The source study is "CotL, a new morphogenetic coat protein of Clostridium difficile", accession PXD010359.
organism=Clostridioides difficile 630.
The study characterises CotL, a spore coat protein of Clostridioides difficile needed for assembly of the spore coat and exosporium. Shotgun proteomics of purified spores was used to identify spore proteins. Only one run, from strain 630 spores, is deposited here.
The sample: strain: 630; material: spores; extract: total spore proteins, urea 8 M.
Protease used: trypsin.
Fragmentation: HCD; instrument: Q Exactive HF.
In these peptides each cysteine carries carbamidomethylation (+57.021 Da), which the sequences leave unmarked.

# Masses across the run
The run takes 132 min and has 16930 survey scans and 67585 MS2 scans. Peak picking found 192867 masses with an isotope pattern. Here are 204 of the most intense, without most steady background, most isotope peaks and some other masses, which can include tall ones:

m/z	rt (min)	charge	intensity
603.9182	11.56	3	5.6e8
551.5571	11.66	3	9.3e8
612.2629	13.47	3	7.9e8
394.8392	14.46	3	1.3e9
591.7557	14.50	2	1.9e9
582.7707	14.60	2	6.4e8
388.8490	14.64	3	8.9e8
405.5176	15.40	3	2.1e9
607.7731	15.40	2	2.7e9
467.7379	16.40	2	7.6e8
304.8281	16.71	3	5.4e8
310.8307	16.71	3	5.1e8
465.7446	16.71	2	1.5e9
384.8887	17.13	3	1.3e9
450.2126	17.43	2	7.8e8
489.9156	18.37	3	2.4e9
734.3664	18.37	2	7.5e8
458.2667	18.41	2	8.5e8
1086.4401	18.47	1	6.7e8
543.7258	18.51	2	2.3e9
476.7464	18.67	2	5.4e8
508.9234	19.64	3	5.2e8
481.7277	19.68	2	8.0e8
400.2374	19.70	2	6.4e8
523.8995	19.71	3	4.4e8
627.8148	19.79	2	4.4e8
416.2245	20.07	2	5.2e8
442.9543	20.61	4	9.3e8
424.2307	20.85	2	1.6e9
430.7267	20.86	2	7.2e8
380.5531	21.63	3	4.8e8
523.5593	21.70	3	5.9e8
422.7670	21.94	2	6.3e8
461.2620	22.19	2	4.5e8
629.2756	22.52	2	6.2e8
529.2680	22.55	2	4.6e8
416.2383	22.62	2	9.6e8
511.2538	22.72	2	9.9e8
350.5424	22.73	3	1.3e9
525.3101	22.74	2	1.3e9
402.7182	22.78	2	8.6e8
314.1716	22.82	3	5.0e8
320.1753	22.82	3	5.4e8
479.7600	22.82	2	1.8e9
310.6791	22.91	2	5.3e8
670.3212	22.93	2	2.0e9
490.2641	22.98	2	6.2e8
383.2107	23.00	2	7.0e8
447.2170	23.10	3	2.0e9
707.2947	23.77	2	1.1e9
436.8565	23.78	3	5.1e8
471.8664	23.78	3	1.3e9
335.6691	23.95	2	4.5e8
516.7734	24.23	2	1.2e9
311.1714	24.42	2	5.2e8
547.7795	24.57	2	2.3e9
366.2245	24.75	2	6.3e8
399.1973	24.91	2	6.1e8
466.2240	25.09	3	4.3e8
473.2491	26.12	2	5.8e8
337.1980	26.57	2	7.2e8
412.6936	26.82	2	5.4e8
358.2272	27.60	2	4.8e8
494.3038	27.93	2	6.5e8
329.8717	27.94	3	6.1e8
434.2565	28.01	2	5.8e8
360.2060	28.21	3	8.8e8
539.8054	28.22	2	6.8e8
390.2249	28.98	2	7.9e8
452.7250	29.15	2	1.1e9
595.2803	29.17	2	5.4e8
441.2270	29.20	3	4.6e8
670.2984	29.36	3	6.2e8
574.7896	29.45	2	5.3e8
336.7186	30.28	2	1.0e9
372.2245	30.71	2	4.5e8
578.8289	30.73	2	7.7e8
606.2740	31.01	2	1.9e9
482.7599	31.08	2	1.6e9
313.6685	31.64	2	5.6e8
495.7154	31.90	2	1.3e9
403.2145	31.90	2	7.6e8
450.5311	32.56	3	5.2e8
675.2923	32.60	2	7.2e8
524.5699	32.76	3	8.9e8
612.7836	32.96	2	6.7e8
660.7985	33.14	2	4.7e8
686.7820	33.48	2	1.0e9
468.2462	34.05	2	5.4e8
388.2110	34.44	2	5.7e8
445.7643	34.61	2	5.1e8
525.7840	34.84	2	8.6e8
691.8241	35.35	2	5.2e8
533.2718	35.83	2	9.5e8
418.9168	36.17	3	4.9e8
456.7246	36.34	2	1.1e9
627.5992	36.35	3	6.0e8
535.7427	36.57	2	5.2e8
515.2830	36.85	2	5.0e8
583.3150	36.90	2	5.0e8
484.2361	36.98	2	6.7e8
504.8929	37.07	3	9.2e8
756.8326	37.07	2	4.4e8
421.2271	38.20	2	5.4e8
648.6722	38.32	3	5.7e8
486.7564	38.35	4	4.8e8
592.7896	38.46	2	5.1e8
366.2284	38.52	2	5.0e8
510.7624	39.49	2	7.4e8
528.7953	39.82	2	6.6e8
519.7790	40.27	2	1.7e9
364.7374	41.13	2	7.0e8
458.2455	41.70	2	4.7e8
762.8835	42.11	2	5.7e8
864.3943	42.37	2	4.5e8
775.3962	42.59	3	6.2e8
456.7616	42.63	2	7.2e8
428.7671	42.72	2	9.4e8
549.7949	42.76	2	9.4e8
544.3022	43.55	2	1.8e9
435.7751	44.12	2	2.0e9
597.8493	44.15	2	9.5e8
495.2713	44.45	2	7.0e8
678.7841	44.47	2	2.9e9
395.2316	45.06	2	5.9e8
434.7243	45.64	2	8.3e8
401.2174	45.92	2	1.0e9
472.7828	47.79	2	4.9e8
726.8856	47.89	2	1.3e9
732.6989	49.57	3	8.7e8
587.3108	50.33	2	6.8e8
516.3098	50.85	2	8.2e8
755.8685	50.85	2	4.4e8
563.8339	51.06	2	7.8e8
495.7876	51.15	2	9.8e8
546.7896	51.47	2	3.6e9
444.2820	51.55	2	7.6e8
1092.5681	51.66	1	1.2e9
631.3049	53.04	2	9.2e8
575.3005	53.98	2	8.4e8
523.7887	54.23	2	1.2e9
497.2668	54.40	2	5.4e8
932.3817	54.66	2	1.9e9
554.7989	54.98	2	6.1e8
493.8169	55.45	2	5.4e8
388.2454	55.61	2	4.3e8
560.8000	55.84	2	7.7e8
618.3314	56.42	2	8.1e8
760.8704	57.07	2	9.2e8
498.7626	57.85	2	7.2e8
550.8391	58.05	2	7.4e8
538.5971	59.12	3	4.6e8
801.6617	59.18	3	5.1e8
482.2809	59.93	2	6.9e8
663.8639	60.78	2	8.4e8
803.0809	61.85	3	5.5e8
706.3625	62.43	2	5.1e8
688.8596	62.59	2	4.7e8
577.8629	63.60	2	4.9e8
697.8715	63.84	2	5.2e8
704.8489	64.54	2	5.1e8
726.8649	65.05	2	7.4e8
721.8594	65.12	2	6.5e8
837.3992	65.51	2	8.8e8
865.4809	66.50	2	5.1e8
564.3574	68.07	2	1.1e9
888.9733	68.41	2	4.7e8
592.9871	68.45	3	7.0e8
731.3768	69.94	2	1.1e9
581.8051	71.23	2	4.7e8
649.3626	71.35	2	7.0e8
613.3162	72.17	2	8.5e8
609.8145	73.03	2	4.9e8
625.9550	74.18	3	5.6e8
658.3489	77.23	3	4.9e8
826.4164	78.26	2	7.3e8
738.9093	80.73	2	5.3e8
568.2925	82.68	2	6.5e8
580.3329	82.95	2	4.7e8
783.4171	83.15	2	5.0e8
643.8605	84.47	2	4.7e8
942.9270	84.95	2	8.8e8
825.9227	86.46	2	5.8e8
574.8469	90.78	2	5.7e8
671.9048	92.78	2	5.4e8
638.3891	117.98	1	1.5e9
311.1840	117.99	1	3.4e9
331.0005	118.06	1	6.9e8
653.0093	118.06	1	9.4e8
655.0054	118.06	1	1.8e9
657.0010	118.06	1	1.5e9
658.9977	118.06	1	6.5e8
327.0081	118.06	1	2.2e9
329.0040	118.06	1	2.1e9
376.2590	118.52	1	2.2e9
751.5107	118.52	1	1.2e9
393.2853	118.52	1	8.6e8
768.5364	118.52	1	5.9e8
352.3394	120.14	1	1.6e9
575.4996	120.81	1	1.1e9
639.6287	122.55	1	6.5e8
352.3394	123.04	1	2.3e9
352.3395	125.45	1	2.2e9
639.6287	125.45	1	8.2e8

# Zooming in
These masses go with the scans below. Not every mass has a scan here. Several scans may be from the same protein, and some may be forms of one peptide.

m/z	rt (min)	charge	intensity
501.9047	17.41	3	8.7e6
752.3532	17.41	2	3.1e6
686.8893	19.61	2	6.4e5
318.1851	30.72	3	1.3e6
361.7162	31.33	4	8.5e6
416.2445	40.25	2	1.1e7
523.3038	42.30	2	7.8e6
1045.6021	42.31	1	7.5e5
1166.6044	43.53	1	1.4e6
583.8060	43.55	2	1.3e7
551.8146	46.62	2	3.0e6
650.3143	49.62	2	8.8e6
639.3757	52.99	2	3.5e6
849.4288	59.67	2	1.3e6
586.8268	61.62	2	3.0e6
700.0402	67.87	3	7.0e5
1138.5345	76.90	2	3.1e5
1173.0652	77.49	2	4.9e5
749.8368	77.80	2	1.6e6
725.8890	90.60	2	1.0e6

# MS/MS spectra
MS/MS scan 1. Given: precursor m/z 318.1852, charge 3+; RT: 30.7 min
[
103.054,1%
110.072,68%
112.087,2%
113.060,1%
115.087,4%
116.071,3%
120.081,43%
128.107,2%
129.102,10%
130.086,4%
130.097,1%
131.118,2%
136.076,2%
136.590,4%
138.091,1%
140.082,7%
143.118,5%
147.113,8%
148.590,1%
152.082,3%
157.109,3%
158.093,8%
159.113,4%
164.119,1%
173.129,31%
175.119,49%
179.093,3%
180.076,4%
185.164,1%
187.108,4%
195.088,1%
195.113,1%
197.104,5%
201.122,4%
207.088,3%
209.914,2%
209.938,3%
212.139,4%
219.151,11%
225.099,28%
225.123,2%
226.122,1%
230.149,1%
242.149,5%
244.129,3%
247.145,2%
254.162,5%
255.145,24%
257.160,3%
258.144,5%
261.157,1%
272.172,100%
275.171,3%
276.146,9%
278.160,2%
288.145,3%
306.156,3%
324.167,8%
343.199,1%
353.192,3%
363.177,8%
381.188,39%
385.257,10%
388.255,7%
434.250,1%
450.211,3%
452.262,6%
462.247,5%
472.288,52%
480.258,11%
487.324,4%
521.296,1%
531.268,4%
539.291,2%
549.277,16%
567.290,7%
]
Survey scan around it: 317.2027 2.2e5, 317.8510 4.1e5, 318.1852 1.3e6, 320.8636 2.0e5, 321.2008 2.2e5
Best candidate: HSVGVSIPR picked at isotope +1
Probability: 99%
Labelled peaks: y2 = 272.172, immonium H = 110.072, y4 = 472.288, y1 = 175.119, b4 = 381.188, int. SI-CO = 173.129, b2 = 225.099, y2-NH3 = 255.145, b6-H2O = 549.277, b5 = 480.258, y3 = 385.257, y1-NH3 = 158.093, b3 = 324.167, b4-H2O = 363.177, b6 = 567.290, a5 = 452.262, a2 = 197.104, b5-H2O = 462.247, y2-H2O = 254.162, y2++ = 136.590, int. SV = 187.108, int. SV-CO = 159.113, int. SI = 201.122, b2-H2O = 207.088, a4 = 353.192, int. SVG = 244.129, y1-H2O = 157.109, b3-H2O = 306.156, immonium R-NH3 = 112.087, a6 = 539.291, int. SVGV = 343.199

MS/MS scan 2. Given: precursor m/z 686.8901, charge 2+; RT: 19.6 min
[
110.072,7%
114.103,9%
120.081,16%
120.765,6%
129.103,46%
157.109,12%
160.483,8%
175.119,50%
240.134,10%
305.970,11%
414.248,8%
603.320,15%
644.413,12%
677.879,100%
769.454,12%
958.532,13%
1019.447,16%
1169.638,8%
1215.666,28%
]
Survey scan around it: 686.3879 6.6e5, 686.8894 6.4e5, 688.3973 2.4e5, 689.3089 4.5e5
Best candidate: RKEILENTNVR picked at isotope +1
Probability: 85%
Labelled peaks: precursor-NH3++ = 677.879, y1 = 175.119, y10 = 1215.666, y5 = 603.320, y8 = 958.532, y1-H2O = 157.109, b6 = 769.454, b3 = 414.248

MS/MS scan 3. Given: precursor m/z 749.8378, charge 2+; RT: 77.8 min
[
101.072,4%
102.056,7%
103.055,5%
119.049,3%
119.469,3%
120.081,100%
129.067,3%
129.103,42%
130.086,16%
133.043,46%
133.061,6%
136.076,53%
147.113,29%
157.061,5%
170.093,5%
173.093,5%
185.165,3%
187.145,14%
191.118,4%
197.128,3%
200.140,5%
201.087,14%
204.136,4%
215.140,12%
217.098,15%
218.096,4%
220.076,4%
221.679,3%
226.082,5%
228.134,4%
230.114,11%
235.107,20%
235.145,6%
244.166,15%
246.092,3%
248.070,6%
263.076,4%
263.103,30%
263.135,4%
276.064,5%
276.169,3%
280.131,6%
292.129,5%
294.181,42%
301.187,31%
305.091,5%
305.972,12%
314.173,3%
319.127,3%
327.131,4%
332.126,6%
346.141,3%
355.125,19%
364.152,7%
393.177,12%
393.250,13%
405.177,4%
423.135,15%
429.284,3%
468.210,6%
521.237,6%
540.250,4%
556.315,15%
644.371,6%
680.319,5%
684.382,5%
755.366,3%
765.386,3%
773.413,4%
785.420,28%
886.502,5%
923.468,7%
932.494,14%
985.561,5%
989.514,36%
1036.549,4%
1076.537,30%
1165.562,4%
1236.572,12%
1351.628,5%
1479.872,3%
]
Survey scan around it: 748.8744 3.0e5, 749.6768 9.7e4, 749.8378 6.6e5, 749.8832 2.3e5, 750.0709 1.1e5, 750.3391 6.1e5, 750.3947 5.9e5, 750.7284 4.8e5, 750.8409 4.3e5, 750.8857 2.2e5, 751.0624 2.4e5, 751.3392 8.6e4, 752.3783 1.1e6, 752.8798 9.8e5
Best candidate: FDCSGFTQYVFK
Probability: 99%
Labelled peaks: immonium F = 120.081, immonium Y = 136.076, immonium C(cam) = 133.043, y1-H2O = 129.103, y2 = 294.181, y8 = 989.514, y9 = 1076.537, b2 = 263.103, y1 = 147.113, y6 = 785.420, a2 = 235.107, y1-NH3 = 130.086, y4 = 556.315, b3 = 423.135, y7 = 932.494, y3 = 393.250, int. TQY = 393.177, y10 = 1236.572, int. TQ = 230.114, int. CS = 248.070, int. DC = 276.064, int. CSG = 305.091, y5 = 684.382, int. QY = 292.129, int. CS-CO = 220.076, immonium Q = 101.072, int. FTQY = 540.250, y2-H2O = 276.169

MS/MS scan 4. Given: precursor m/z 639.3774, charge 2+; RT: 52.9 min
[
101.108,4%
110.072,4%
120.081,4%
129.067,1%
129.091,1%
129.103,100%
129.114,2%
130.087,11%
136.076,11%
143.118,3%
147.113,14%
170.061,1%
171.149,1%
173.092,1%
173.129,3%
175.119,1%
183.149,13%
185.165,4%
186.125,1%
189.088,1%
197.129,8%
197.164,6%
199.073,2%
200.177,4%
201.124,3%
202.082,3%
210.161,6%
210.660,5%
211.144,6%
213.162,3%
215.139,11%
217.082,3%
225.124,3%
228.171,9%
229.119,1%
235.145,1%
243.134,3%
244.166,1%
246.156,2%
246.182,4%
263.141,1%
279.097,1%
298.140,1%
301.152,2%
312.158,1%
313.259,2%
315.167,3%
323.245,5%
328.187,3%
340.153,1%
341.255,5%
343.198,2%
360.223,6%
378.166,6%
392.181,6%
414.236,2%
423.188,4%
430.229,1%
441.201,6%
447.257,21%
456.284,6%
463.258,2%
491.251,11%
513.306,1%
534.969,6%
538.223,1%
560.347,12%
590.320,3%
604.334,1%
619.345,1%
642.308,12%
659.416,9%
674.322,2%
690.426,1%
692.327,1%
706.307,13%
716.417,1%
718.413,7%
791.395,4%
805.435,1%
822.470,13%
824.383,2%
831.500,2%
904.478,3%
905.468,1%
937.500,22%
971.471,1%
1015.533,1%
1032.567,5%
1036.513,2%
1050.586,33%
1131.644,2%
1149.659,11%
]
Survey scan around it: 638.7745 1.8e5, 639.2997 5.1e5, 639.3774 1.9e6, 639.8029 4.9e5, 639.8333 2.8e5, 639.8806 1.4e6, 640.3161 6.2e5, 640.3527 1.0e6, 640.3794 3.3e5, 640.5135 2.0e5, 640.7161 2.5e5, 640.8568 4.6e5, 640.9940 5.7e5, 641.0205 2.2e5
Best candidate: KVIDYVISNVK
Probability: 99%
Labelled peaks: y1-H2O = 129.103, y9 = 1050.586, y8 = 937.500, y4 = 447.257, y1 = 147.113, y7 = 822.470, y5 = 560.347, int. VIDY = 491.251, y10 = 1149.659, immonium Y = 136.076, y1-NH3 = 130.087, b2 = 228.171, y6 = 659.416, b6 = 718.413, y3 = 360.223, int. IDY = 392.181, int. DYV = 378.166, b2-H2O = 210.161, b2-NH3 = 211.144, b4 = 456.284, b3-H2O = 323.245, b3 = 341.255, b9 = 1032.567, y2 = 246.182, int. VI-CO = 185.165, a2 = 200.177, a1 = 101.108, int. IS = 201.124, int. SN = 202.082, int. ISN = 315.167, int. VID = 328.187, int. VI = 213.162, int. IS-CO = 173.129, y3-NH3 = 343.198, int. SNV = 301.152, b7 = 831.500, int. VISN = 414.236, int. YVIS = 463.258, b10 = 1131.644, a3 = 313.259, y4-NH3 = 430.229, int. DY = 279.097, b5 = 619.345, int. YV = 263.141, y7-NH3 = 805.435, int. ID = 229.119, b9-NH3 = 1015.533, int. YV-CO = 235.145

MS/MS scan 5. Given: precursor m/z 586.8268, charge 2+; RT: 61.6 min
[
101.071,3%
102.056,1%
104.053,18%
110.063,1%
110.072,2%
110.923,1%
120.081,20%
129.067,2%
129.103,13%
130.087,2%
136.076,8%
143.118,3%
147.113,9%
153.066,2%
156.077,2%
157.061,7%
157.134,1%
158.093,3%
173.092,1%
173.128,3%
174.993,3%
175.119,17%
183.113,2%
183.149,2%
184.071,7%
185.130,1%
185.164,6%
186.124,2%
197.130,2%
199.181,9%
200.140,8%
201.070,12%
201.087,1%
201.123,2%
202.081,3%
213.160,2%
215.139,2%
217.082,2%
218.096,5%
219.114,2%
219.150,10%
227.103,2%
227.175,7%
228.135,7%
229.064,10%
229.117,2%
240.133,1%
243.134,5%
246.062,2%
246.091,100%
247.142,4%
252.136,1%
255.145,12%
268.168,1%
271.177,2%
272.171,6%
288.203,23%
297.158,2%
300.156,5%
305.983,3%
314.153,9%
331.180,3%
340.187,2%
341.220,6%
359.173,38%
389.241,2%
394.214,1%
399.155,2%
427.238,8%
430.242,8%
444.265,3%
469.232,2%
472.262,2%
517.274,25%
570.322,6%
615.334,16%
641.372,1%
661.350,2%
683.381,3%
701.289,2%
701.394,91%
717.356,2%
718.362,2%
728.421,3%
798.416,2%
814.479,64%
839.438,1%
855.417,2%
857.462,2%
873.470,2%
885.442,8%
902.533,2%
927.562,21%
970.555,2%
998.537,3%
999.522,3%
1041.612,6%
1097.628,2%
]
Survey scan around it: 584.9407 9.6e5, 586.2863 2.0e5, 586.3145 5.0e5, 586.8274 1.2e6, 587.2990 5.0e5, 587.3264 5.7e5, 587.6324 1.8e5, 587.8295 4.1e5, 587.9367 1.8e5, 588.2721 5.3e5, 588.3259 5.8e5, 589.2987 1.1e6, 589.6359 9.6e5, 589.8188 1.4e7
Best candidate: MNIILASASPR
Probability: 99%
Labelled peaks: b2 = 246.091, y7 = 701.394, y8 = 814.479, b3 = 359.173, y5 = 517.274, y9 = 927.562, immonium M = 104.053, y1 = 175.119, y2-NH3 = 255.145, b2-NH3 = 229.064, int. II-CO = 199.181, y4 = 430.242, int. NI-CO = 200.140, int. II = 227.175, int. NI = 228.135, y10 = 1041.612, y2 = 272.171, int. NII = 341.220, a2 = 218.096, y1-NH3 = 158.093, b10 = 998.537, a3 = 331.180, a4 = 444.265, y7-H2O = 683.381, b4 = 472.262, int. LA-CO = 157.134, int. LA = 185.130

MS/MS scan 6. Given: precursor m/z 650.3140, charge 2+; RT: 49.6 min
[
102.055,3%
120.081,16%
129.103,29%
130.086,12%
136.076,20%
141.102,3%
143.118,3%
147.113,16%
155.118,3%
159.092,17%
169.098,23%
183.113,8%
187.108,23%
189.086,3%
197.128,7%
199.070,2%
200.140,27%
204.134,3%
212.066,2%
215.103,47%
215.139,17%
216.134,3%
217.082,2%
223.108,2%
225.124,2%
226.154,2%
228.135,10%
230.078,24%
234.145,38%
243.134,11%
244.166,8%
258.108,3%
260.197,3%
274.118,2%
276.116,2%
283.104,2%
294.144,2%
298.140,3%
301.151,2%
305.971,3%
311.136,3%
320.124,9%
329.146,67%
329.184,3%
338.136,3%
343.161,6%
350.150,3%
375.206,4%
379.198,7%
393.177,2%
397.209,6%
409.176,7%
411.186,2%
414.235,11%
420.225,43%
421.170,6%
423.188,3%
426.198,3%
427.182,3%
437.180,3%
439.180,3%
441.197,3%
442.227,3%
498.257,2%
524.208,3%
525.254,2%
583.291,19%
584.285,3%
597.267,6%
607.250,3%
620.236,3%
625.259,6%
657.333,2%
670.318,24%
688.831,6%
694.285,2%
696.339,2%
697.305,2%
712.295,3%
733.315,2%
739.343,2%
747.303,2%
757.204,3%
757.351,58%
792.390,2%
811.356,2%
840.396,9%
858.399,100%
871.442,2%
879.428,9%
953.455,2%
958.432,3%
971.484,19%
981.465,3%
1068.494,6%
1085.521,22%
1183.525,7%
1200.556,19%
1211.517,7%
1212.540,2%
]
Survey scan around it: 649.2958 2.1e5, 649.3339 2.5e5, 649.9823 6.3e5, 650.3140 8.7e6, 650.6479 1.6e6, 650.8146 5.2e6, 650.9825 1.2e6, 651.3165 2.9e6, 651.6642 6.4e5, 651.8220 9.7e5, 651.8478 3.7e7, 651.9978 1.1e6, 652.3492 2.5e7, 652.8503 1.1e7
Best candidate: VDNLTSSYWSK
Probability: 99%
Labelled peaks: y7 = 858.399, b3 = 329.146, y6 = 757.351, b2 = 215.103, y3 = 420.225, y2 = 234.145, y1-H2O = 129.103, int. NL-CO = 200.140, y5 = 670.318, int. DN = 230.078, a2 = 187.108, y9 = 1085.521, immonium Y = 136.076, y10 = 1200.556, y8 = 971.484, y4 = 583.291, int. LT = 215.139, immonium W = 159.092, y1 = 147.113, y1-NH3 = 130.086, a4 = 414.235, int. NL = 228.135, int. SSY-H2O = 320.124, y7-H2O = 840.396, int. LT-H2O = 197.128, y10-NH3 = 1183.525, int. DNL = 343.161, y9-NH3 = 1068.494, b4 = 442.227, int. SSY = 338.136, int. TSSY = 439.180, y2-H2O = 216.134, int. YW = 350.150, int. SYW = 437.180, int. NLT = 329.184, int. TS = 189.086, b3-H2O = 311.136, y6-H2O = 739.343, a3 = 301.151, int. WS = 274.118

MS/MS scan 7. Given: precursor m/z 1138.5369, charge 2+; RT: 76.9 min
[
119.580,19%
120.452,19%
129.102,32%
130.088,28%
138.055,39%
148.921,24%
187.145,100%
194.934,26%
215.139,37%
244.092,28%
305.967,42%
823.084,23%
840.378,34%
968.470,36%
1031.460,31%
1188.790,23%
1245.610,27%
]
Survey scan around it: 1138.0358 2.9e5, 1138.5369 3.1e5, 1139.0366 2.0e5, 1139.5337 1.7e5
Best candidate: TLSEQDIEDYLKTNESFDK picked at isotope +1
Probability: 60%
Labelled peaks: a2 = 187.145, b2 = 215.139, y8 = 968.470, y7 = 840.378, y1-H2O = 129.102, b9 = 1031.460, y1-NH3 = 130.088, int. QD = 244.092

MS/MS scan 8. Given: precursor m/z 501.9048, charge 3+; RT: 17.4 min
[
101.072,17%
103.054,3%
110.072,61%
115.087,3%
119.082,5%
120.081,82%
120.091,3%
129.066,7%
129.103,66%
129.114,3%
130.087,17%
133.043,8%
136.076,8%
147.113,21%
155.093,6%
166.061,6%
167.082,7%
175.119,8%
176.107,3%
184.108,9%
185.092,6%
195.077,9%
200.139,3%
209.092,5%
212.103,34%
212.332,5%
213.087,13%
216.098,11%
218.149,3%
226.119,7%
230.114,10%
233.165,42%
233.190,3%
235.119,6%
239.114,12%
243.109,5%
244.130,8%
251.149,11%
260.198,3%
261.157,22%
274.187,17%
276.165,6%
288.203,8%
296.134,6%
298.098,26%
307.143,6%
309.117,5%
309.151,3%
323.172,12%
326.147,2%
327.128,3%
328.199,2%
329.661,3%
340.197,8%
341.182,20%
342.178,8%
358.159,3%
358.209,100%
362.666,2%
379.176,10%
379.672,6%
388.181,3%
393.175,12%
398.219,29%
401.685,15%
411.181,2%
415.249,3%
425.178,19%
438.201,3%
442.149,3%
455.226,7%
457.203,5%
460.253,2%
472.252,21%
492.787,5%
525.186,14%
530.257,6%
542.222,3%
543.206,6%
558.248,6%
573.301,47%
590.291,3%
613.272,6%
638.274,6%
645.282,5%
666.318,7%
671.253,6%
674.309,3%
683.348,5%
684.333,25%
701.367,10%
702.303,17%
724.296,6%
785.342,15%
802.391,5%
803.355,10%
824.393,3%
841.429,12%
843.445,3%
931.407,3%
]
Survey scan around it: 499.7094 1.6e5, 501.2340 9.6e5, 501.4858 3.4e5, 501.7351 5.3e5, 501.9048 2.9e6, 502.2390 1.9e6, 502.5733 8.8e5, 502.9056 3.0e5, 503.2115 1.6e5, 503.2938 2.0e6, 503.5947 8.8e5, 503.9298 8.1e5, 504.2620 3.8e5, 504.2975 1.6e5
Best candidate: FIHCSGTQTNPNK
Probability: 99%
Labelled peaks: y3 = 358.209, immonium F = 120.081, y1-H2O = 129.103, immonium H = 110.072, y5 = 573.301, a2 = 233.165, int. NP = 212.103, b3 = 398.219, int. HC = 298.098, y6-NH3 = 684.333, b2 = 261.157, y1 = 147.113, y4 = 472.252, y3-NH3 = 341.182, y1-NH3 = 130.087, b6 = 702.303, immonium Q = 101.072, b7-H2O = 785.342, y8-H2O = 841.429, b7-H2O++ = 393.175, int. IH = 251.149, int. TN = 216.098, y6 = 701.367, b7 = 803.355, int. TQ = 230.114, int. NP-CO = 184.108, y3-H2O = 340.197, y2-NH3 = 244.130, immonium C(cam) = 133.043, y6-H2O++ = 342.178, y4-NH3 = 455.226, b4 = 558.248, b11-H2O++ = 613.272, a4 = 530.257, b8-H2O++ = 457.203, y6-H2O = 683.348, b5 = 645.282, int. HCSG = 442.149, b8 = 931.407, a6 = 674.309, int. GTQT = 388.181, int. IHC = 411.181, int. NPN = 326.147

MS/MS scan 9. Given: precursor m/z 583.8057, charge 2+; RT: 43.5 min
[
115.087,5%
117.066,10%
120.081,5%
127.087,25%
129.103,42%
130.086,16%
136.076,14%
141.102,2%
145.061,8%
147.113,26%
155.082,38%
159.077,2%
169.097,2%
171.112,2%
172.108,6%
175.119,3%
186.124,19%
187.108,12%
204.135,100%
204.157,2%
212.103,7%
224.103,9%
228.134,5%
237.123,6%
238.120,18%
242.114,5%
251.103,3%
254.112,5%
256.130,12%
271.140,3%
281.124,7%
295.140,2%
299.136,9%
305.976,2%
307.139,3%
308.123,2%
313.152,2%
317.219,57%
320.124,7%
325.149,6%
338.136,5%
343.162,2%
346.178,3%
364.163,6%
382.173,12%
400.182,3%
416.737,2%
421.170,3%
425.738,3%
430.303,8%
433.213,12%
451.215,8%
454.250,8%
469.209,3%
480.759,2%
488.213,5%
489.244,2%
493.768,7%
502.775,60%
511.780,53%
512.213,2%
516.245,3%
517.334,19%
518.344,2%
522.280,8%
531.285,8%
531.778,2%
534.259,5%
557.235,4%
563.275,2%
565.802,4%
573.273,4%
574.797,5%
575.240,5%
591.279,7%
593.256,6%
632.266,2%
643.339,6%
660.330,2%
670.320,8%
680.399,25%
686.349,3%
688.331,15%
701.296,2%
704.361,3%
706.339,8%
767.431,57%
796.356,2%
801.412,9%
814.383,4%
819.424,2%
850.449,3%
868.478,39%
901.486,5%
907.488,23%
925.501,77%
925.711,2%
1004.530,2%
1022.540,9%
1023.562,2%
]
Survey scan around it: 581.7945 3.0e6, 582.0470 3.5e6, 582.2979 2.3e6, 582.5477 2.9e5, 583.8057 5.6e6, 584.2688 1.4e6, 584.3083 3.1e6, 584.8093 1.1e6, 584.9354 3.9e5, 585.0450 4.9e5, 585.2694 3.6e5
Best candidate: SGPGTSYSIIGK
Probability: 99%
Labelled peaks: y2 = 204.135, y9 = 925.501, y10-H2O++ = 502.775, y3 = 317.219, y7 = 767.431, y10++ = 511.780, y1-H2O = 129.103, y8 = 868.478, int. GP = 155.082, y1 = 147.113, int. GP-CO = 127.087, y6 = 680.399, y9-H2O = 907.488, y5 = 517.334, y2-H2O = 186.124, int. PGT-H2O = 238.120, y1-NH3 = 130.086, immonium Y = 136.076, int. PGT = 256.130, b5-H2O = 382.173, y2-NH3 = 187.108, a2 = 117.066, b3-H2O = 224.103, b4 = 299.136, b2 = 145.061, y11-H2O++ = 531.285, y4 = 430.303, y9-H2O++ = 454.250, int. GPG = 212.103, b4-H2O = 281.124, int. SYS-H2O = 320.124, int. PGTSYS = 593.256, b3 = 242.114, int. SYS = 338.136, precursor-H2O++ = 574.797, b5 = 400.182, y8-H2O++ = 425.738, a4 = 271.140, b6-H2O = 469.209, int. SY = 251.103, y11-NH3++ = 531.778, int. GPGT = 313.152, int. PGTS = 343.162, b7-H2O = 632.266, int. IG = 171.112, int. GT = 159.077

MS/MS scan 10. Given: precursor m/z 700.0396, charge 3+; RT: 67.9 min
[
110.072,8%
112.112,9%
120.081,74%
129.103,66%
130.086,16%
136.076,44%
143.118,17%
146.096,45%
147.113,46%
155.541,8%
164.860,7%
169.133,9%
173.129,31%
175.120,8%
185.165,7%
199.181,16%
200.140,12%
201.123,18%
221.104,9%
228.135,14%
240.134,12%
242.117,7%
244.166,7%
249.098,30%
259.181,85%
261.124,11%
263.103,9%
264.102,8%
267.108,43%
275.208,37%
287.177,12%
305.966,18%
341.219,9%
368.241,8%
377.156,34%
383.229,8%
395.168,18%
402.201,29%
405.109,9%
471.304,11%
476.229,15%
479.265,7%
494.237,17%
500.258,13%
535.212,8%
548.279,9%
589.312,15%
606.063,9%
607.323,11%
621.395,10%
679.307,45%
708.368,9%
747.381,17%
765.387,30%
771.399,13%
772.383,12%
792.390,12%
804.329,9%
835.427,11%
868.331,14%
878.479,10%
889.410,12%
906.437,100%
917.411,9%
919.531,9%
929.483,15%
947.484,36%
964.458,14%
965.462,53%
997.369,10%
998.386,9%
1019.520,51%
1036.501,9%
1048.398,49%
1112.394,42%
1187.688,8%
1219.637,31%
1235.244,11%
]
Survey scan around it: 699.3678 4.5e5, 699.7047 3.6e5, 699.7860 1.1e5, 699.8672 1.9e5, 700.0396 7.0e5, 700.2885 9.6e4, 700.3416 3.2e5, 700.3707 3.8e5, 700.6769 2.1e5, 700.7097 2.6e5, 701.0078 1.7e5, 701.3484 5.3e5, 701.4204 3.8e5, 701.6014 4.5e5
Best candidate: EHQVITGISLINLCEDKK picked at isotope +1
Probability: 99%
Labelled peaks: y7 = 906.437, y1-H2O = 129.103, y8 = 1019.520, y1 = 147.113, y5 = 679.307, b2 = 267.108, y2 = 275.208, b9-H2O = 947.484, b3-H2O = 377.156, y10 = 1219.637, b7 = 765.387, b2-H2O = 249.098, b3 = 395.168, b7-H2O = 747.381, b4 = 494.237, y1-NH3 = 130.086, b5-H2O = 589.312, b4-H2O = 476.229, y7-NH3 = 889.410, y6 = 792.390, b5 = 607.323, b8 = 878.479, int. QVI = 341.219, int. CED = 405.109, b6 = 708.368, immonium H = 110.072

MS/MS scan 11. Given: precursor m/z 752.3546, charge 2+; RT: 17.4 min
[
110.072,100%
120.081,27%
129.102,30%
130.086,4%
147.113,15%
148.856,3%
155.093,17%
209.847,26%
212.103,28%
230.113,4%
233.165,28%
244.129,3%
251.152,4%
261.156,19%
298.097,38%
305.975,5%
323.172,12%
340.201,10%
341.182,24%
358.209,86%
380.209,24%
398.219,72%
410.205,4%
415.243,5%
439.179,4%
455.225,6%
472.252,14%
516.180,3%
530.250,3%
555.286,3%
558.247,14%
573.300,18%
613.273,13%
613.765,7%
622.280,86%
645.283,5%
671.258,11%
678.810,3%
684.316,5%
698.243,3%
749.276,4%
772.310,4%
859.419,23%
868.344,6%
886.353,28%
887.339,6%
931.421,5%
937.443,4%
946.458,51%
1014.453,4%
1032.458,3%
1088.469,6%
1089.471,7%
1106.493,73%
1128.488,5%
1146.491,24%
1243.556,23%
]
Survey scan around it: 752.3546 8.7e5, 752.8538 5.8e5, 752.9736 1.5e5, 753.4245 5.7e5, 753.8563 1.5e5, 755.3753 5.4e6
The same neutral mass as scan 8, in a different charge state and at about the same time. Recurring here: that scan's b3, b4, b5, b8, y1, y3, y4 and y5.
Best candidate: FIHCSGTQTNPNK
Probability: 99%
Labelled peaks: immonium H = 110.072, y3 = 358.209, b11++ = 622.280, y10 = 1106.493, b3 = 398.219, y9 = 946.458, int. HC = 298.097, y1-H2O = 129.102, a2 = 233.165, int. NP = 212.103, immonium F = 120.081, y3-NH3 = 341.182, b3-H2O = 380.209, b10 = 1146.491, b11 = 1243.556, y8 = 859.419, b2 = 261.156, y5 = 573.300, y1 = 147.113, b4 = 558.247, y4 = 472.252, b11-H2O++ = 613.273, y3-H2O = 340.201, y10-NH3 = 1089.471, b11-NH3++ = 613.765, y4-NH3 = 455.225, y10-H2O = 1088.469, b8 = 931.421, b5 = 645.283, b10-H2O = 1128.488, int. IH = 251.152, int. TQ = 230.113, y1-NH3 = 130.086, b9-H2O = 1014.453, y2-NH3 = 244.129, b9 = 1032.458, y5-H2O = 555.286

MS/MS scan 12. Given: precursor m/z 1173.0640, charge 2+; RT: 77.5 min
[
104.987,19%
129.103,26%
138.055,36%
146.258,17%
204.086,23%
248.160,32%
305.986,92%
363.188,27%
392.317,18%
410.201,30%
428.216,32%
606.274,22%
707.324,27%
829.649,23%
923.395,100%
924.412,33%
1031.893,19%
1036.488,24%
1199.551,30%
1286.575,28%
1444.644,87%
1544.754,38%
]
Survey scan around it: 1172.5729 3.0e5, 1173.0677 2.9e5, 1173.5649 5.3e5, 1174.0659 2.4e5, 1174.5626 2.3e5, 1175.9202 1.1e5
Best candidate: LSSGTIGWVSASYISETNEDTK
Probability: 90%
Labelled peaks: y8 = 923.395, y13 = 1444.644, b5-H2O = 428.216, y2 = 248.160, y10 = 1199.551, y11 = 1286.575, y6 = 707.324, y3 = 363.188, y1-H2O = 129.103, y9 = 1036.488, y5 = 606.274

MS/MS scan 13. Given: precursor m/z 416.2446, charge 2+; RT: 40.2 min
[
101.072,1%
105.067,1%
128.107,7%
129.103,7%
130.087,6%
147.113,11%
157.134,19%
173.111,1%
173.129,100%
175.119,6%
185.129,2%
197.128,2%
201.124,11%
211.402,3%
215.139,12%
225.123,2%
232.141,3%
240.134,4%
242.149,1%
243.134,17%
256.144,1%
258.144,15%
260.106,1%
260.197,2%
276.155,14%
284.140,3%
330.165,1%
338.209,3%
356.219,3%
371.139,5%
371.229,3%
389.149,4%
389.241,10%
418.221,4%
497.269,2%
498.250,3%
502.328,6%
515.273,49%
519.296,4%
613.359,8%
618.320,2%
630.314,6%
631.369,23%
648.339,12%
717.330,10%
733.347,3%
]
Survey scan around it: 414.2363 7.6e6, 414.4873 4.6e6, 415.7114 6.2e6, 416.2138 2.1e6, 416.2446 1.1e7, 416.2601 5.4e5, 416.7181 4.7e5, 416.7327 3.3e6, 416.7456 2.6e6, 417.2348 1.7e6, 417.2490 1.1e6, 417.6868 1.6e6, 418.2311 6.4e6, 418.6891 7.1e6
Best candidate: SIEIIEK
Probability: 50%
Other possibilities: TVEILEK, probability 30%
Different peptides fit this precursor.
Labelled peaks, taking the likeliest candidate: a2 = 173.129, y5 = 631.369, int. IE = 243.134, y2-H2O = 258.144, y2 = 276.155, int. IE-CO = 215.139, y1 = 147.113, b2 = 201.124, y3 = 389.241, y5-H2O = 613.359, y1-H2O = 129.103, y4 = 502.328, y1-NH3 = 130.087, int. IEI-H2O = 338.209, int. IEI = 356.219, y3-H2O = 371.229, int. IE-H2O = 225.123, b3 = 330.165

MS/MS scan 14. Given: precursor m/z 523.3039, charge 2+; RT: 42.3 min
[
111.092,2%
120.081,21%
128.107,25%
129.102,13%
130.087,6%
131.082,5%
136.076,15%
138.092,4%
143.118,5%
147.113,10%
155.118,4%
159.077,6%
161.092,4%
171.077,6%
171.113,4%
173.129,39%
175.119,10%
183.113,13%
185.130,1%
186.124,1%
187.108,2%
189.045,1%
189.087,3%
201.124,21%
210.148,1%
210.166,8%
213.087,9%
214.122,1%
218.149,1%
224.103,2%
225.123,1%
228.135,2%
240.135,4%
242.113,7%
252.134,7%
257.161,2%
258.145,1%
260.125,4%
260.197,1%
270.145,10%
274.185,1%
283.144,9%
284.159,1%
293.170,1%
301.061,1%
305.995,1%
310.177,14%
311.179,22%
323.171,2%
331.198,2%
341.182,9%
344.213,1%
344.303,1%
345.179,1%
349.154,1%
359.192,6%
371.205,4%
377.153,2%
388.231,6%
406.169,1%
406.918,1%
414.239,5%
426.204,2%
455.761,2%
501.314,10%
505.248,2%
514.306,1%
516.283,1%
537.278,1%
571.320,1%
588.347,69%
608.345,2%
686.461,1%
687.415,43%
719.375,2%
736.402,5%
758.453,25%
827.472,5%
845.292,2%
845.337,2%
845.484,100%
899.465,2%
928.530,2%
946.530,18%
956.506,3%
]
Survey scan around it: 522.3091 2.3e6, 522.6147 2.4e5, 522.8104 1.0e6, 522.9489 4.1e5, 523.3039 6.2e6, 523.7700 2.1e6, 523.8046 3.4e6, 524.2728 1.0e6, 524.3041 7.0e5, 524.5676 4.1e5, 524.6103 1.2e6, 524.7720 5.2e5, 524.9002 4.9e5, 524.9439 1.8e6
Best candidate: VTSAVSLNVR
Probability: 99%
Labelled peaks: y8 = 845.484, y5 = 588.347, y6 = 687.415, a2 = 173.129, y7 = 758.453, b2 = 201.124, y9 = 946.530, b2-H2O = 183.113, y4 = 501.314, b3-H2O = 270.145, y1 = 175.119, b4-H2O = 341.182, int. TSA-H2O = 242.113, int. TS-H2O = 171.077, y3 = 388.231, b4 = 359.192, int. SA = 159.077, y8-H2O = 827.472, int. AV-CO = 143.118, y8-H2O++ = 414.239, int. SA-CO = 131.082, int. SAV-H2O = 240.135, int. TSA = 260.125, int. AV = 171.113, y3-NH3 = 371.205, int. TS-CO = 161.092, int. TS = 189.087, int. VS = 187.108, y9-H2O = 928.530, y2-NH3 = 257.161, a4 = 331.198, int. LN = 228.135, int. SAV = 258.145, y2 = 274.185, y5-NH3 = 571.320, y6++ = 344.213, int. SAVS = 345.179

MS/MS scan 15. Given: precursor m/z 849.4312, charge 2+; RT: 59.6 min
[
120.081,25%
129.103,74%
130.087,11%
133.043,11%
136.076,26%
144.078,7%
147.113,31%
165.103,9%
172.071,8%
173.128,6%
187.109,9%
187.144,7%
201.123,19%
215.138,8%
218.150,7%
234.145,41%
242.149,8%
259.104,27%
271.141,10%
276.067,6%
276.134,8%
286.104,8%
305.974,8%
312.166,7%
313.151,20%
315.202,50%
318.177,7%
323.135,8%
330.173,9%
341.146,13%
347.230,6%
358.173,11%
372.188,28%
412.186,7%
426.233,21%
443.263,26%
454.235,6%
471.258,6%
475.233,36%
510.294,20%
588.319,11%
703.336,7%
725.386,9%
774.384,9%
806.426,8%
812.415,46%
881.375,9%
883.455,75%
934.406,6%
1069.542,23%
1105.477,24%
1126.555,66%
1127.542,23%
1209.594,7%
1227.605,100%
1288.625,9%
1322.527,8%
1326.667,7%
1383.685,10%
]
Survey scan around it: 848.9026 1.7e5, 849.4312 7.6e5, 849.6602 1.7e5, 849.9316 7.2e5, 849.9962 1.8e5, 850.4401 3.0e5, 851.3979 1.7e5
Best candidate: LSNGVTGWASSQYISK
Probability: 99%
Labelled peaks: y11 = 1227.605, y8 = 883.455, y1-H2O = 129.103, y10 = 1126.555, y7 = 812.415, y2 = 234.145, y1 = 147.113, b4 = 372.188, int. SNG = 259.104, immonium Y = 136.076, a5 = 443.263, y9 = 1069.542, y4 = 510.294, b2 = 201.123, int. SNGV = 358.173, y1-NH3 = 130.087, y13 = 1383.685, int. NGV = 271.141, y6 = 725.386, int. NG = 172.071, y11-H2O = 1209.594, y12 = 1326.667, int. NG-CO = 144.078, y3 = 347.230, b5 = 471.258, a2 = 173.128, b5-NH3 = 454.235

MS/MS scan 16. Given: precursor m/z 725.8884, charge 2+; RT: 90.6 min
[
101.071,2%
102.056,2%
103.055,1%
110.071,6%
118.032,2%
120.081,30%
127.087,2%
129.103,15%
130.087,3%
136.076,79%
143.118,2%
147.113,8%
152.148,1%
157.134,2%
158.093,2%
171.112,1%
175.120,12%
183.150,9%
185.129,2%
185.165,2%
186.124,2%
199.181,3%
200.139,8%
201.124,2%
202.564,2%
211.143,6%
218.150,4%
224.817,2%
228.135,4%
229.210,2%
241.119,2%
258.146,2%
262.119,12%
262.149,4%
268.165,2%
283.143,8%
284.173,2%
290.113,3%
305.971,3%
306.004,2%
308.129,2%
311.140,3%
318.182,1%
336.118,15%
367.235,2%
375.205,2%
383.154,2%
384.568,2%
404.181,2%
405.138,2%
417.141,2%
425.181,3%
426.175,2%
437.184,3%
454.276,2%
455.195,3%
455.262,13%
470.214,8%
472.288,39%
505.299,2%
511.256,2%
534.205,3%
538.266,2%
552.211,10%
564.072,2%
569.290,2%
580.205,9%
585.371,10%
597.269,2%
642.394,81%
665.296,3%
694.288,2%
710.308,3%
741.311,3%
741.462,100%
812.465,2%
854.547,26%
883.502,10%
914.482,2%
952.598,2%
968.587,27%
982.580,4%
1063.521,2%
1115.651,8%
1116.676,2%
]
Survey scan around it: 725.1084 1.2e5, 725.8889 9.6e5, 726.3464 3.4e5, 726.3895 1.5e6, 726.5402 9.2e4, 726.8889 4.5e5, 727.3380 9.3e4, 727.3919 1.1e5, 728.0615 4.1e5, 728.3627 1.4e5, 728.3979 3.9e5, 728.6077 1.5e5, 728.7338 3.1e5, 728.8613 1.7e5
Best candidate: GDYFNIVGLPISR
Probability: 99%
Labelled peaks: y7 = 741.462, y6 = 642.394, immonium Y = 136.076, y4 = 472.288, immonium F = 120.081, y9 = 968.587, y8 = 854.547, b3 = 336.118, y4-NH3 = 455.262, int. FN = 262.119, y1 = 175.120, y5 = 585.371, b5-NH3 = 580.205, int. LP-CO = 183.150, int. YF-CO = 283.143, y10 = 1115.651, int. NI-CO = 200.139, int. LP = 211.143, y2 = 262.149, int. NI = 228.135, int. YFN = 425.181, b6 = 710.308, int. YF = 311.140, int. IS = 201.124, y1-NH3 = 158.093, int. GLP = 268.165, int. VGLP = 367.235, y4-H2O = 454.276, int. GL-CO = 143.118, int. FNI = 375.205, int. YFNI = 538.266, int. GL = 171.112

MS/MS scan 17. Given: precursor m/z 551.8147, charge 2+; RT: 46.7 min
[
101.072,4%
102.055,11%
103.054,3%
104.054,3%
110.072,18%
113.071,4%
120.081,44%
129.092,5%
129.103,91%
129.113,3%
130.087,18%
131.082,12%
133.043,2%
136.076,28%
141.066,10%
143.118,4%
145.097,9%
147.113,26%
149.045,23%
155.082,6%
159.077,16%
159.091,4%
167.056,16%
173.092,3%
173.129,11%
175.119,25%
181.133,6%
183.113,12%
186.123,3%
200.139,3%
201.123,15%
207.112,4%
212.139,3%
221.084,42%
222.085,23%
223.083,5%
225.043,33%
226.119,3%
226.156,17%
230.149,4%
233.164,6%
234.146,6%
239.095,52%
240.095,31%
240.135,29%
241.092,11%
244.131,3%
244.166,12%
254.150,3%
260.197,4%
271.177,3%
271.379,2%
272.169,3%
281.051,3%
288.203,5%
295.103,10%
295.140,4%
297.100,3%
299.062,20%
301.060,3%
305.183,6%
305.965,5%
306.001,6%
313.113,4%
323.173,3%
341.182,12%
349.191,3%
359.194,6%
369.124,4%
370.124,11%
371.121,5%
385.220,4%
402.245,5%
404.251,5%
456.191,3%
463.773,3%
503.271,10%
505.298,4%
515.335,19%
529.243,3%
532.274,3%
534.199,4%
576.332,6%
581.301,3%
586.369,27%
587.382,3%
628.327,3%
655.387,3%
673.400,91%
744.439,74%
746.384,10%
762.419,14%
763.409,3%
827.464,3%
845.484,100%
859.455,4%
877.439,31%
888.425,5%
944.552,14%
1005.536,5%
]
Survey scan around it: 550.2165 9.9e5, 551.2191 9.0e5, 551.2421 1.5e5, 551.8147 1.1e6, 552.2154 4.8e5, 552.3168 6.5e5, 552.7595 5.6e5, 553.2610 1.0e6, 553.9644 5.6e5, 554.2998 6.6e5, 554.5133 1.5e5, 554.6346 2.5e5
Best candidate: GTVTASALNIR
Probability: 99%
Labelled peaks: y8 = 845.484, y6 = 673.400, y7 = 744.439, b3-H2O = 240.135, y5 = 586.369, y1 = 175.119, y4 = 515.335, b2 = 159.077, y9 = 944.552, b4-H2O = 341.182, a2 = 131.082, b2-H2O = 141.066, b4 = 359.194, y3 = 402.245, y2 = 288.203, y3-NH3 = 385.220, a3 = 230.149, y6-H2O = 655.387, y8-H2O = 827.464, y2-NH3 = 271.177, y9-H2O++ = 463.773, immonium R = 129.113

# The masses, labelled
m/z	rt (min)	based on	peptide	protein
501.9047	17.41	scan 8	FIHCSGTQTNPNK	SH3-domain protein (Q18AZ7)
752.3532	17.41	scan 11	FIHCSGTQTNPNK	SH3-domain protein (Q18AZ7)
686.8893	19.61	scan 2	RKEILENTNVR picked at isotope +1	CD630_11430
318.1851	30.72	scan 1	HSVGVSIPR picked at isotope +1	SH3-domain protein (Q18AZ7)
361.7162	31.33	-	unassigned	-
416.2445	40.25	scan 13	SIEIIEK (only a guess)	-
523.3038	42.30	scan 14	VTSAVSLNVR	SH3-domain protein (Q18AZ7)
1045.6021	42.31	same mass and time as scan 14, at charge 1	VTSAVSLNVR	SH3-domain protein (Q18AZ7)
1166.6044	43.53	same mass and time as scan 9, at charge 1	SGPGTSYSIIGK	SH3-domain protein (Q18AZ7)
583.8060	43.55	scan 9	SGPGTSYSIIGK	SH3-domain protein (Q18AZ7)
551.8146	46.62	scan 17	GTVTASALNIR	SH3-domain protein (Q18AZ7)
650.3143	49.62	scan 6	VDNLTSSYWSK	SH3-domain protein (Q18AZ7)
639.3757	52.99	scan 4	KVIDYVISNVK	CD630_11430
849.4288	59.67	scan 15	LSNGVTGWASSQYISK	SH3-domain protein (Q18AZ7)
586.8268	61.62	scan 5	MNIILASASPR	CD630_11430
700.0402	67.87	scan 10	EHQVITGISLINLCEDKK picked at isotope +1	CD630_11430
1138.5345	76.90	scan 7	TLSEQDIEDYLKTNESFDK picked at isotope +1 (uncertain)	CD630_11430, if the peptide is right
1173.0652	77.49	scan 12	LSSGTIGWVSASYISETNEDTK	SH3-domain protein (Q18AZ7)
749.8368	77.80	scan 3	FDCSGFTQYVFK	SH3-domain protein (Q18AZ7)
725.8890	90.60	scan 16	GDYFNIVGLPISR	CD630_11430

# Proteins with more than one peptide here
- Scans 1, 3, 6, 8, 9, 11, 12, 14, 15 and 17: 9 peptides of SH3-domain protein (CD630_11350, Q18AZ7). These scans cover residues 35-45, 161-176, 212-233, 254-275, 332-352, 397-409 and 412-422 of its 431 residues.
- Scans 2, 4, 5, 10 and 16: 5 peptides of dTTP/UTP pyrophosphatase (CD630_11430, Q18B07). These scans cover residues 1-22, 98-125 and 165-177 of its 194 residues. Scan 7 may belong here too.